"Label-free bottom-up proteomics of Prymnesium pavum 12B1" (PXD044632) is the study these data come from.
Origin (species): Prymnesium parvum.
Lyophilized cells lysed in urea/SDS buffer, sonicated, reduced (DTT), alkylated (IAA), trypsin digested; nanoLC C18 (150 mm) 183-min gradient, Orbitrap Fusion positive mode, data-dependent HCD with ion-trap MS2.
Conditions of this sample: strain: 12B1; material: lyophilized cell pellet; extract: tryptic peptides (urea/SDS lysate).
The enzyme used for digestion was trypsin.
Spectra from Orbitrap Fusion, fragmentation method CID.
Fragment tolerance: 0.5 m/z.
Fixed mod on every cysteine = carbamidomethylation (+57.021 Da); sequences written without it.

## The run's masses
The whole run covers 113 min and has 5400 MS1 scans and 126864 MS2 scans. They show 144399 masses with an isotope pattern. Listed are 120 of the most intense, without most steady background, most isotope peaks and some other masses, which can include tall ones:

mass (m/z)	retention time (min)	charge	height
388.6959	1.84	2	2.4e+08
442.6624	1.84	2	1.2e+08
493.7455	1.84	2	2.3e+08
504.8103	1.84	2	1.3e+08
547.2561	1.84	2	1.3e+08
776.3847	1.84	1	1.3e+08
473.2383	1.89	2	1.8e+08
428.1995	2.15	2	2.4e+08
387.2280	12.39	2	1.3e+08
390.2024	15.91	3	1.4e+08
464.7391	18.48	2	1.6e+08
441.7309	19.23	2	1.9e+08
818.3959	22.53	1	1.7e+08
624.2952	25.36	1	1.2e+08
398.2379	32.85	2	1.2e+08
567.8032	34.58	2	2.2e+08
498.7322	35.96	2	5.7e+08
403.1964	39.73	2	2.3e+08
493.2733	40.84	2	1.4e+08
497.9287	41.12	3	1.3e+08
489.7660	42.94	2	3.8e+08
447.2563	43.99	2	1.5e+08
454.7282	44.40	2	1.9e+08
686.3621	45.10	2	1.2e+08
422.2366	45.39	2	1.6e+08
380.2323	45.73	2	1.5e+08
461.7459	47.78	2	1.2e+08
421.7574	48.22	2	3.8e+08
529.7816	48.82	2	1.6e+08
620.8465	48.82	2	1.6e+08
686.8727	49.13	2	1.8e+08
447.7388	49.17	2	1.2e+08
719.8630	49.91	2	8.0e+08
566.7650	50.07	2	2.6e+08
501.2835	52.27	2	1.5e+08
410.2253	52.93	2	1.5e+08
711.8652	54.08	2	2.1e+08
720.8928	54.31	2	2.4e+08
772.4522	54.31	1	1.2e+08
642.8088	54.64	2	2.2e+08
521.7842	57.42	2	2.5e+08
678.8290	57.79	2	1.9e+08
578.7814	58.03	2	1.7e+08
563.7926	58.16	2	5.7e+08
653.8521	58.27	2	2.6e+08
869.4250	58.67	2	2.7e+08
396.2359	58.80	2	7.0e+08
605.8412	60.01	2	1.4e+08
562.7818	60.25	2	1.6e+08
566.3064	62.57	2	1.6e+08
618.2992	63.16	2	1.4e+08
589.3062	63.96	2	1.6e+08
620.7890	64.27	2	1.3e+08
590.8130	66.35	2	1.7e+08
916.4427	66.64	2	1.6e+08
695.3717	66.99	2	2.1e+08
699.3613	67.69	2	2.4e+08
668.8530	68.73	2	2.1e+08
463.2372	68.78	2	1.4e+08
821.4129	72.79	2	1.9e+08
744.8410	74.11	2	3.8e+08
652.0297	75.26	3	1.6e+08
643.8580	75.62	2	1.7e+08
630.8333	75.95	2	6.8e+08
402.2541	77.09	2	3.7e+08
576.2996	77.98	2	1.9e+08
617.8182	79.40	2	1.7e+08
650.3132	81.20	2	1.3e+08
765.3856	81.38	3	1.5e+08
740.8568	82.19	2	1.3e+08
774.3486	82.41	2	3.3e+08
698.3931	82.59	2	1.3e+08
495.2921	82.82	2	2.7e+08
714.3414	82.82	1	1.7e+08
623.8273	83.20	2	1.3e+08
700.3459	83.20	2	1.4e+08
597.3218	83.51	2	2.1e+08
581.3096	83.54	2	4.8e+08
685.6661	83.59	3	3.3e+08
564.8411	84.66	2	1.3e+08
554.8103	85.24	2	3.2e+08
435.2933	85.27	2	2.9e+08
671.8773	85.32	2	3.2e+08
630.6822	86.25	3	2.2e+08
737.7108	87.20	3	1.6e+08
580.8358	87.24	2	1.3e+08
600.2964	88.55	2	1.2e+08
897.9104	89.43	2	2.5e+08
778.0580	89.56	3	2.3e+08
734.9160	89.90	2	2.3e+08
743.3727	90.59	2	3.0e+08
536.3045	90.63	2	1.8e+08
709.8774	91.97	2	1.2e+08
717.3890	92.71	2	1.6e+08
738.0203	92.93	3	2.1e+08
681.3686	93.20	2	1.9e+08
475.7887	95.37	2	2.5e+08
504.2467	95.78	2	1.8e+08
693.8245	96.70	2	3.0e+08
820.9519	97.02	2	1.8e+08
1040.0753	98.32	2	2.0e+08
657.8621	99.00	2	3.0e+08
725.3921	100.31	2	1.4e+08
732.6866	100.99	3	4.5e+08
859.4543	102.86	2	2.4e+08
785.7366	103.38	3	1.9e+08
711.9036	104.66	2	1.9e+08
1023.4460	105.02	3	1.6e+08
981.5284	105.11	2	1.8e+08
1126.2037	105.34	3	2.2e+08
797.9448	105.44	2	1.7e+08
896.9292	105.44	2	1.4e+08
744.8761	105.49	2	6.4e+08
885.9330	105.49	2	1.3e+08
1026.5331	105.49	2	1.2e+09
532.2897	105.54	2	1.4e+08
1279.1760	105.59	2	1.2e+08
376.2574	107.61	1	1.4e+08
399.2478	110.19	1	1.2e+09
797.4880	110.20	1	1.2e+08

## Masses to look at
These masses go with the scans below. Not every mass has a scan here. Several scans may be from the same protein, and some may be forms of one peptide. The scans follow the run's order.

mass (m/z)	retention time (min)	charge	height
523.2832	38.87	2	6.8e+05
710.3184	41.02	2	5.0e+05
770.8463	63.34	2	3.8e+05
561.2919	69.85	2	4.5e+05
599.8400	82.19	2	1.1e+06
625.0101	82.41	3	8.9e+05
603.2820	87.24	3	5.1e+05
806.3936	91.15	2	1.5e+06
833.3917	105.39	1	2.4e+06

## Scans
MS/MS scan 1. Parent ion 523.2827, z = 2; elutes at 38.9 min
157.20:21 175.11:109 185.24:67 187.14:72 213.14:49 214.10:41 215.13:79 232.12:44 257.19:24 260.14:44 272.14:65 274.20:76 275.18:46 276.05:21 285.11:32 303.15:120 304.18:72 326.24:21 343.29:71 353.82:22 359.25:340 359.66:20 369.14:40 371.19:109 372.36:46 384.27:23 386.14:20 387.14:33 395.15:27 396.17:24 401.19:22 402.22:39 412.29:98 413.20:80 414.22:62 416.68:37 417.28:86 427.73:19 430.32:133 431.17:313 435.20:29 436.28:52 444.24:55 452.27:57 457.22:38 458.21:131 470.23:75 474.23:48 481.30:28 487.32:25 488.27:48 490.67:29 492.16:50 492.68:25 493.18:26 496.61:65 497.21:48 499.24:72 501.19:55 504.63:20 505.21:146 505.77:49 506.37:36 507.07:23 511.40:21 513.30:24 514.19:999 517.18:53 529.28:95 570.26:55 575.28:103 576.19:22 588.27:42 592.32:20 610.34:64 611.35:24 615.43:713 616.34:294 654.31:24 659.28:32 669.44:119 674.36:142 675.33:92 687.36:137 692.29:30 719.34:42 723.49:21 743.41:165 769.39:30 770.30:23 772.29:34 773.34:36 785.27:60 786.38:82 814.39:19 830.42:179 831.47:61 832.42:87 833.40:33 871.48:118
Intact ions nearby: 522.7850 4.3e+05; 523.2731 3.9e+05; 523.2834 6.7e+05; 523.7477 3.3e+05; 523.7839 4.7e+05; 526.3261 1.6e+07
Interpretation: TGTGLSAVPSR
Confidence in the match: confident, 99%
Alternative assignments: none close
Source protein: At4g15545-like C-terminal domain-containing protein (AB1Y20_017622, A0AB34JNP7)
Peaks accounted for: 175.11 = y1 | 359.25 = y3 | 458.21 = y4 | 529.28 = y5 | 616.34 = y6 | 786.38 = y8 | 260.14 = b3 | 430.32 = b5 | 517.18 = b6 | 588.27 = b7 | 687.36 = b8 | 871.48 = b10 | 769.39 = y8-NH3 | 412.29 = b5-H2O | 499.24 = b6-H2O | 570.26 = b7-H2O | 669.44 = b8-H2O | 232.12 = a3 | 514.19 = precursor-H2O^2+

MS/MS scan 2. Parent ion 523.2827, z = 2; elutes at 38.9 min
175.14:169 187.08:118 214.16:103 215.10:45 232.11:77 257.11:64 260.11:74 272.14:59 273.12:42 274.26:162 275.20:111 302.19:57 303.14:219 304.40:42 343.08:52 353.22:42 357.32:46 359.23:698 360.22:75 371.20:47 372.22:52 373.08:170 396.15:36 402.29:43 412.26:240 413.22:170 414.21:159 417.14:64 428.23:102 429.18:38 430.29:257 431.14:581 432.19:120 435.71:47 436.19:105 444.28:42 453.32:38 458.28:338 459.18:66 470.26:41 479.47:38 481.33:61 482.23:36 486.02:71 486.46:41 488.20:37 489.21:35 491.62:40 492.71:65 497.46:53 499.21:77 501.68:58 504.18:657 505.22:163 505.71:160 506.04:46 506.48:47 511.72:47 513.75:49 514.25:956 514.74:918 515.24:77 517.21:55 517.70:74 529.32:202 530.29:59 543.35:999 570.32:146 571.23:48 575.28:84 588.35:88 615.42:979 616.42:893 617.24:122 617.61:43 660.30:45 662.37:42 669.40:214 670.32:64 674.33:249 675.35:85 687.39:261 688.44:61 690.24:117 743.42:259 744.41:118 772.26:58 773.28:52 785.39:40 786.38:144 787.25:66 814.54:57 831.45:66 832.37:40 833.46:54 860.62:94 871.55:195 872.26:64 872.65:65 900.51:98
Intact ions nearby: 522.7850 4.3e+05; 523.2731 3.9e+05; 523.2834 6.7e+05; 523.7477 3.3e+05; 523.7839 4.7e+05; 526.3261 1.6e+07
Same precursor as scan 1 and at about the same time. The peaks in common include scan 1's b7, b8, b10, y1, y3, y4, y5 and y8.
Interpretation: TGTGLSAVPSR
Confidence in the match: confident, 99%
Alternative assignments: none close
Source protein: At4g15545-like C-terminal domain-containing protein (AB1Y20_017622, A0AB34JNP7)
Peaks accounted for: 175.14 = y1 | 359.23 = y3 | 458.28 = y4 | 529.32 = y5 | 786.38 = y8 | 260.11 = b3 | 430.29 = b5 | 517.21 = b6 | 588.35 = b7 | 687.39 = b8 | 871.55 = b10 | 412.26 = b5-H2O | 499.21 = b6-H2O | 570.32 = b7-H2O | 669.40 = b8-H2O | 232.11 = a3 | 402.29 = a5 | 514.25 = precursor-H2O^2+ | 360.22 = y3 isotope | 459.18 = y4 isotope | 530.29 = y5 isotope | 571.23 = b7-H2O isotope | 670.32 = b8-H2O isotope | 688.44 = b8 isotope | 787.25 = y8 isotope

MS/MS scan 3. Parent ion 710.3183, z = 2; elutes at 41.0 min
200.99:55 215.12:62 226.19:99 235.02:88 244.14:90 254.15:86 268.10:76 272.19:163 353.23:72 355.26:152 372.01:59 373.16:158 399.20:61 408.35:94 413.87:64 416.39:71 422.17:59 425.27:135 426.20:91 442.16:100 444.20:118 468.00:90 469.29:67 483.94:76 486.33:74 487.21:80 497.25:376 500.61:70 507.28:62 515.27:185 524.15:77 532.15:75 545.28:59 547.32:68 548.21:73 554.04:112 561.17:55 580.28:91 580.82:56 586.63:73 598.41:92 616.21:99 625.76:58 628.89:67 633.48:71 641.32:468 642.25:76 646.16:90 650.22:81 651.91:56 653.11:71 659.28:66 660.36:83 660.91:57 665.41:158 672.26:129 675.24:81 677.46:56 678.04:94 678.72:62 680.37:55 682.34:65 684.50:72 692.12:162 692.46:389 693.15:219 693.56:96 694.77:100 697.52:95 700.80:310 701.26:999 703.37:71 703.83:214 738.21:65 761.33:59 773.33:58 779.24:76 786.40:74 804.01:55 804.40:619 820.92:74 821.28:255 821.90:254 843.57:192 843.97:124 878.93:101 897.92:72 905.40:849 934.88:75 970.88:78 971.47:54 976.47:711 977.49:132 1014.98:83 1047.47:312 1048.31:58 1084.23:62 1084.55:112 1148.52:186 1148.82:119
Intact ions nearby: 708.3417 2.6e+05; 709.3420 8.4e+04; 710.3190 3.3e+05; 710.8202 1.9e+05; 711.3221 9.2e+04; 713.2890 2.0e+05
Interpretation: SP[Oxidation]ATAATYSESYR
Confidence in the match: leaning, 70%
Alternative assignments: none close
Source protein: At4g15545-like C-terminal domain-containing protein (AB1Y20_017622, A0AB34JNP7), if the peptide is right
Peaks accounted for: 425.27 = y3 | 641.32 = y5 | 804.40 = y6 | 905.40 = y7 | 976.47 = y8 | 1047.47 = y9 | 1148.52 = y10 | 272.19 = b3 | 373.16 = b4 | 444.20 = b5 | 515.27 = b6 | 616.21 = b7 | 786.40 = y6-H2O | 254.15 = b3-H2O | 355.26 = b4-H2O | 497.25 = b6-H2O | 761.33 = b8-H2O | 244.14 = a3 | 701.26 = precursor-H2O^2+ | 642.25 = y5 isotope | 1048.31 = y9 isotope

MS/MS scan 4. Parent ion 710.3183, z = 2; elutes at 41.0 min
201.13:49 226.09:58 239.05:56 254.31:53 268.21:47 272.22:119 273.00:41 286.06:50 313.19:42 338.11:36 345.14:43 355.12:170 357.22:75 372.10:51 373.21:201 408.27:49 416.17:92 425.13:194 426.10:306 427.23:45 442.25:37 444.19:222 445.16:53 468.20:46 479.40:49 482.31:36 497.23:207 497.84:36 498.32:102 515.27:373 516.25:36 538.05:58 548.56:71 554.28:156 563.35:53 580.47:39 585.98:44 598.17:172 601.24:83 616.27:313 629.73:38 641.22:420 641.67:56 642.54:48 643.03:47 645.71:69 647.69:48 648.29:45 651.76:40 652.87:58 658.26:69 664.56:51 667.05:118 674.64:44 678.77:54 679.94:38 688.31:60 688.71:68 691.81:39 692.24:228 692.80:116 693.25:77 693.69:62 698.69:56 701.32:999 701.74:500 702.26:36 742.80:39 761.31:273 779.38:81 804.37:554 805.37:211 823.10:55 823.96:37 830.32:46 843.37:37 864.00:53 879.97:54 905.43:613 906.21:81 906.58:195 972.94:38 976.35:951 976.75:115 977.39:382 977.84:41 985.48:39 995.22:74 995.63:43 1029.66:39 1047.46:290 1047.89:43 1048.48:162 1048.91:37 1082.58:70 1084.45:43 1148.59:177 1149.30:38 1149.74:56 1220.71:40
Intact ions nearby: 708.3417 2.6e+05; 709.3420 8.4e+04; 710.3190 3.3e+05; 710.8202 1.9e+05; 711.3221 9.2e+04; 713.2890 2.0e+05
Interpretation: SP[Oxidation]ATAATYSESYR
Confidence in the match: fairly confident, 90%
Alternative assignments: none close
Source protein: At4g15545-like C-terminal domain-containing protein (AB1Y20_017622, A0AB34JNP7)
Peaks accounted for: 338.11 = y2 | 425.13 = y3 | 554.28 = y4 | 641.22 = y5 | 804.37 = y6 | 905.43 = y7 | 976.35 = y8 | 1047.46 = y9 | 1148.59 = y10 | 667.05 = y12^2+ | 201.13 = b2 | 272.22 = b3 | 373.21 = b4 | 444.19 = b5 | 515.27 = b6 | 616.27 = b7 | 779.38 = b8 | 1082.58 = b11 | 408.27 = y3-NH3 | 355.12 = b4-H2O | 497.23 = b6-H2O | 761.31 = b8-H2O | 345.14 = a4 | 416.17 = a5 | 701.32 = precursor-H2O^2+ | 445.16 = b5 isotope | 516.25 = b6 isotope | 805.37 = y6 isotope

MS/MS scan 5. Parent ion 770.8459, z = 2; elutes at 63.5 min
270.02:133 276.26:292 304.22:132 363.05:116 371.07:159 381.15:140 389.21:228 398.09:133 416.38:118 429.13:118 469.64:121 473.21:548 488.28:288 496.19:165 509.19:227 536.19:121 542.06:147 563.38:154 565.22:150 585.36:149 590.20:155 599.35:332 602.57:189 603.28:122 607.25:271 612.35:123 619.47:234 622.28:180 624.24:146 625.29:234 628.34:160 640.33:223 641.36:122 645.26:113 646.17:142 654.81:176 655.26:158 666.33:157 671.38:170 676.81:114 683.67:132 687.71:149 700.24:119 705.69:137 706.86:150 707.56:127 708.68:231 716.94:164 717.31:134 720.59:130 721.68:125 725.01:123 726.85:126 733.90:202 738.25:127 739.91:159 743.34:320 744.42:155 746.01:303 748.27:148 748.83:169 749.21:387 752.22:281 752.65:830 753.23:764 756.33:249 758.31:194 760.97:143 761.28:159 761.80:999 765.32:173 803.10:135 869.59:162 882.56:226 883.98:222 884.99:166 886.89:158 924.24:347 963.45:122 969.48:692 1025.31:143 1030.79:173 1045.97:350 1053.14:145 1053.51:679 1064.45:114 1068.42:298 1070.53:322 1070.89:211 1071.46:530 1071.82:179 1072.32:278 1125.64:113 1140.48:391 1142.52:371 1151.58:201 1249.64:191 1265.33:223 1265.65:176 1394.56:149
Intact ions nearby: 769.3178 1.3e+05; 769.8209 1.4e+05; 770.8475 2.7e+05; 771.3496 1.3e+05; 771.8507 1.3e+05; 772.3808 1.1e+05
Interpretation: [Acetyl]-MELGVSEQHPDEK
Confidence in the match: confident, 99%
Alternative assignments: none close
Source protein: At4g15545-like C-terminal domain-containing protein (AB1Y20_017622, A0AB34JNP7)
Peaks accounted for: 276.26 = y2 | 488.28 = y4 | 625.29 = y5 | 753.23 = y6 | 882.56 = y7 | 969.48 = y8 | 1068.42 = y9 | 1125.64 = y10 | 563.38 = y10^2+ | 473.21 = b4 | 1053.51 = b9 | 1265.65 = b11 | 1394.56 = b12 | 607.25 = y5-H2O | 398.09 = b3-H2O | 761.80 = precursor-H2O^2+

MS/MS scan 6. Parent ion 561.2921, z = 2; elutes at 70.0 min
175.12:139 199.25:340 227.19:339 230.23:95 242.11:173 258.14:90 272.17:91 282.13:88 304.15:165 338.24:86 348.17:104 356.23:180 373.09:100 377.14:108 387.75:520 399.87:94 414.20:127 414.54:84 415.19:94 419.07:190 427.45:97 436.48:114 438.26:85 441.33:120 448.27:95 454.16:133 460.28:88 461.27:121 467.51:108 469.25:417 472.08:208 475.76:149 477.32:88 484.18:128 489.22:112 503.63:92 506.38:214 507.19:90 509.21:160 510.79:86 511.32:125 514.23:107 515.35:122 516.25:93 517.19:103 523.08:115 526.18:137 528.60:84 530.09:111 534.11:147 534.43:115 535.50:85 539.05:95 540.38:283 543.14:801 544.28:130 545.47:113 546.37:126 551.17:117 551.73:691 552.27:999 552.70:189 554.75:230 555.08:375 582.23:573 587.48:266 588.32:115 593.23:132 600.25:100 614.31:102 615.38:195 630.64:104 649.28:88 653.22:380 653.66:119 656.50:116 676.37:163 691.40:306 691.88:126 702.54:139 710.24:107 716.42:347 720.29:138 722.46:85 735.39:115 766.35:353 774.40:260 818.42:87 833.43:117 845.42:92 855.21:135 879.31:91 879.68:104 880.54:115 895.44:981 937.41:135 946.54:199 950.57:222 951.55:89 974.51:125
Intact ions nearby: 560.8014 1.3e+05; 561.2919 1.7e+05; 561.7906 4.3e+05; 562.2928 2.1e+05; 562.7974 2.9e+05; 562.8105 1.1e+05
Interpretation: LIEIAYDER
Confidence in the match: confident, 99%
Alternative assignments: none close
Source protein: At4g15545-like C-terminal domain-containing protein (AB1Y20_017622, A0AB34JNP7)
Peaks accounted for: 175.12 = y1 | 304.15 = y2 | 582.23 = y4 | 653.22 = y5 | 766.35 = y6 | 895.44 = y7 | 227.19 = b2 | 356.23 = b3 | 469.25 = b4 | 540.38 = b5 | 818.42 = b7 | 338.24 = b3-H2O | 199.25 = a2 | 552.27 = precursor-H2O^2+

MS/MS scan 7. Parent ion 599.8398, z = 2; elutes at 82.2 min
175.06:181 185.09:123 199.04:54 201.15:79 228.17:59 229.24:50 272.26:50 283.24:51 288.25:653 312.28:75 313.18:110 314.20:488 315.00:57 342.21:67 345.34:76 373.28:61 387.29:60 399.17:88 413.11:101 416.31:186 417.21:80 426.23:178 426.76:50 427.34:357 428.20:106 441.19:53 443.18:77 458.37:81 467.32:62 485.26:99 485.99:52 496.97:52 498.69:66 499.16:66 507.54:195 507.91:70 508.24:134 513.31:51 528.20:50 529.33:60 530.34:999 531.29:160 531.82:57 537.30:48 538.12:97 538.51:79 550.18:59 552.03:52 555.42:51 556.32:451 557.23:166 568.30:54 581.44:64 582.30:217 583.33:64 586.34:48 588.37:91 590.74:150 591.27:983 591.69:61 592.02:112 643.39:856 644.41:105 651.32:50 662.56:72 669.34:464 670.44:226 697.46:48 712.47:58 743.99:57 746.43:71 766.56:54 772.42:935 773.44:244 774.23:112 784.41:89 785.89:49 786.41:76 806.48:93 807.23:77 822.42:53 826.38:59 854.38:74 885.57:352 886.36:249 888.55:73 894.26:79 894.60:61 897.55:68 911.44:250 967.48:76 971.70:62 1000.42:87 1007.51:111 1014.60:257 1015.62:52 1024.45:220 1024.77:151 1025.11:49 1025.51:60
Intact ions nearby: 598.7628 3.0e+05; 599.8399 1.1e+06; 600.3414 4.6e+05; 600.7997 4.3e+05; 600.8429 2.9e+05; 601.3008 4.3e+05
Interpretation: LAELELNQLR
Confidence in the match: confident, 99%
Alternative assignments: none close
Source protein: At4g15545-like C-terminal domain-containing protein (AB1Y20_017622, A0AB34JNP7)
Peaks accounted for: 175.06 = y1 | 288.25 = y2 | 416.31 = y3 | 530.34 = y4 | 643.39 = y5 | 772.42 = y6 | 885.57 = y7 | 1014.60 = y8 | 185.09 = b2 | 314.20 = b3 | 427.34 = b4 | 556.32 = b5 | 669.34 = b6 | 911.44 = b8 | 1024.45 = b9 | 513.31 = y4-NH3 | 651.32 = b6-H2O | 1007.51 = b9-NH3 | 399.17 = y3-NH3 or a4 | 591.27 = precursor-H2O^2+ | 428.20 = b4 isotope | 531.29 = y4 isotope | 557.23 = b5 isotope | 644.41 = y5 isotope | 670.44 = b6 isotope | 773.44 = y6 isotope | 1015.62 = y8 isotope

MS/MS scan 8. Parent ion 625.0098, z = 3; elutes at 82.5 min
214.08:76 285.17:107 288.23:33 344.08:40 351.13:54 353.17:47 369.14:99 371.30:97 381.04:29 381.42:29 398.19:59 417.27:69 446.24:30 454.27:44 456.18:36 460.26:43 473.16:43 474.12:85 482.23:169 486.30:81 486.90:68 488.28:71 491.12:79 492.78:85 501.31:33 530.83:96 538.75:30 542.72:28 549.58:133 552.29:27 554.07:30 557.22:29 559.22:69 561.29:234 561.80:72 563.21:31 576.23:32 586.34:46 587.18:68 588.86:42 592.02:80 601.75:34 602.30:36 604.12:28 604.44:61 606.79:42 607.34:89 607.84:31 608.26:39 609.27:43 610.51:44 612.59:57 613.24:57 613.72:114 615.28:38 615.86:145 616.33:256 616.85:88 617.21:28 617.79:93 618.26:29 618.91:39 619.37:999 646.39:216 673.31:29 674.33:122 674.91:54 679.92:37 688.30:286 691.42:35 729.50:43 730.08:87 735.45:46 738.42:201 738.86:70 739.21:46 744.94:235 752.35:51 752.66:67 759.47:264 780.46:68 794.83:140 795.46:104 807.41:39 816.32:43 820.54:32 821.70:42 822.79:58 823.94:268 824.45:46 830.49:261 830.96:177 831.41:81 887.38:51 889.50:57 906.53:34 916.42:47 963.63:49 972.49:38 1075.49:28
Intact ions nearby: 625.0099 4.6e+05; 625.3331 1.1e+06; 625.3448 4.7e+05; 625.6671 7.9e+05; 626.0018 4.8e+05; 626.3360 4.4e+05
Interpretation: VNALQLLHPAATGTDPVR
Confidence in the match: confident, 99%
Alternative assignments: none close
Source protein: WD repeat-containing protein 54 beta-propeller domain-containing protein (AB1Y20_008737, A0AB34IVE7)
Peaks accounted for: 371.30 = y3 | 486.30 = y4 | 561.29 = y11^2+ | 617.79 = y12^2+ | 674.33 = y13^2+ | 738.42 = y14^2+ | 794.83 = y15^2+ | 830.49 = y16^2+ | 214.08 = b2 | 285.17 = b3 | 398.19 = b4 | 889.50 = b8 | 492.78 = y10^2+ or y14^3+ | 619.37 = precursor-H2O^3+

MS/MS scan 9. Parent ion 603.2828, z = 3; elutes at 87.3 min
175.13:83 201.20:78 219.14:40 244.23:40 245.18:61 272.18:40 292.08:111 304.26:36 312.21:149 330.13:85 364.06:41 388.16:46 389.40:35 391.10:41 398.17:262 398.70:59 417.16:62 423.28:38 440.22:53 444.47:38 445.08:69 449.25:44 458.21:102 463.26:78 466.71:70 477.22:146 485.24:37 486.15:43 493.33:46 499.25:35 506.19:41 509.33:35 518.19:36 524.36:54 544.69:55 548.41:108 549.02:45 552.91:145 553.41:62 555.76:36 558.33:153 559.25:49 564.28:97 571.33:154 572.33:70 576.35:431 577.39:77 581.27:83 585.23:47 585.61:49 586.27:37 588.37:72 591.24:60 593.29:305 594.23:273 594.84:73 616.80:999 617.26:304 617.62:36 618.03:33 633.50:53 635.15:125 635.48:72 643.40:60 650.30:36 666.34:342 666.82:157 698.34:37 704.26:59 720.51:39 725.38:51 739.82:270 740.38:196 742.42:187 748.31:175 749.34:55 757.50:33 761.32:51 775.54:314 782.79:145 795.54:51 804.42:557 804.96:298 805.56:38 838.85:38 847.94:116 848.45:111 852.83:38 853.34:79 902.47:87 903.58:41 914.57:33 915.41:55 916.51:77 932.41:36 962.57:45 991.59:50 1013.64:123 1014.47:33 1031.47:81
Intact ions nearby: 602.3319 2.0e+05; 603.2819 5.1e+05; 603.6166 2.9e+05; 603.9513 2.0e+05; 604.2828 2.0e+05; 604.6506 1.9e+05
Interpretation: LSEFVGAGDALFHECR
Confidence in the match: confident, 99%
Alternative assignments: none close
Source protein: Selenoprotein F (AB1Y20_023693, A0AB34JGZ4)
Peaks accounted for: 175.13 = y1 | 748.31 = y5 | 932.41 = y7 | 552.91 = y9^2+ | 616.80 = y11^2+ | 666.34 = y12^2+ | 739.82 = y13^2+ | 804.42 = y14^2+ | 847.94 = y15^2+ | 201.20 = b2 | 330.13 = b3 | 477.22 = b4 | 576.35 = b5 | 704.26 = b7 | 761.32 = b8 | 312.21 = b3-H2O | 558.33 = b5-H2O | 559.25 = b5-H2O isotope | 577.39 = b5 isotope | 749.34 = y5 isotope

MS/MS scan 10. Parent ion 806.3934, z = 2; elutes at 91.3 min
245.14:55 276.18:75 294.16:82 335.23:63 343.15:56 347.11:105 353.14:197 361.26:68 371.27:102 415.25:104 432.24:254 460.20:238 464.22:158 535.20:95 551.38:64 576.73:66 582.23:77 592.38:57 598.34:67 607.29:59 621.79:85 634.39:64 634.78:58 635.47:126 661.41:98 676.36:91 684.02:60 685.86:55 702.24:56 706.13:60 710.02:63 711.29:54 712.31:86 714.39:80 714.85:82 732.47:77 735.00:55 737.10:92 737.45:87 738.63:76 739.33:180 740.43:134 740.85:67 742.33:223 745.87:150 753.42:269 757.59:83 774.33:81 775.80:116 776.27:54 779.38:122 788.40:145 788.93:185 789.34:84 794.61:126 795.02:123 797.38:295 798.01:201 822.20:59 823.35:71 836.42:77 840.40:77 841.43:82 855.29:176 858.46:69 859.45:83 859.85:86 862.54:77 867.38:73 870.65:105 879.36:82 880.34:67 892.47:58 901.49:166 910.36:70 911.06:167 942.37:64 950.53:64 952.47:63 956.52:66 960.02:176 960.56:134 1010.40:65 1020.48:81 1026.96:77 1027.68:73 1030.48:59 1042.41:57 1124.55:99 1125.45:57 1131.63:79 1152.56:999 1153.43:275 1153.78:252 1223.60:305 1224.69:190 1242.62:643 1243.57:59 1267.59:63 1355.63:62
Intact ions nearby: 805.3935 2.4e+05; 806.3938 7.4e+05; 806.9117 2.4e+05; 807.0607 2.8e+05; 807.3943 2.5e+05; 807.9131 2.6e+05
Interpretation: ALGFAPSLLCSSCTK
Confidence in the match: confident, 99%
Alternative assignments: none close
Source protein: Selenoprotein F (AB1Y20_023693, A0AB34JGZ4)
Peaks accounted for: 582.23 = y5 | 742.33 = y6 | 855.29 = y7 | 1152.56 = y10 | 1223.60 = y11 | 685.86 = y12^2+ | 714.39 = y13^2+ | 460.20 = b5 | 870.65 = b9 | 1030.48 = b10 | 950.53 = y8-H2O | 371.27 = b4-H2O | 361.26 = a4 | 432.24 = a5 | 797.38 = precursor-H2O^2+ | 1153.43 = y10 isotope | 1224.69 = y11 isotope

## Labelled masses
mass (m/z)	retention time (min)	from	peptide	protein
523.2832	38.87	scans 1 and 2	TGTGLSAVPSR	At4g15545-like C-terminal domain-containing protein (A0AB34JNP7)
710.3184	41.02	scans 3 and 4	SP[Oxidation]ATAATYSESYR	At4g15545-like C-terminal domain-containing protein (A0AB34JNP7)
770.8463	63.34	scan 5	[Acetyl]-MELGVSEQHPDEK	At4g15545-like C-terminal domain-containing protein (A0AB34JNP7)
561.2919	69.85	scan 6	LIEIAYDER	At4g15545-like C-terminal domain-containing protein (A0AB34JNP7)
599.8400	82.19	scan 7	LAELELNQLR	At4g15545-like C-terminal domain-containing protein (A0AB34JNP7)
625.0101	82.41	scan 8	VNALQLLHPAATGTDPVR	WD repeat-containing protein 54 beta-propeller domain-containing protein (A0AB34IVE7)
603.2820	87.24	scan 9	LSEFVGAGDALFHECR	Selenoprotein F (A0AB34JGZ4)
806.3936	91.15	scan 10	ALGFAPSLLCSSCTK	Selenoprotein F (A0AB34JGZ4)
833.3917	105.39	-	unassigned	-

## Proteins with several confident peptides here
- Scans 1, 2, 4, 5, 6 and 7: 5 peptides of At4g15545-like C-terminal domain-containing protein (AB1Y20_017622, A0AB34JNP7). These scans cover residues 1-13, 20-28, 31-40 and 152-175 of its 292 residues. Scan 3 may belong here too.
- Scans 9 and 10: 2 peptides of Selenoprotein F (AB1Y20_023693, A0AB34JGZ4). These scans cover residues 25-55 of its 120 residues.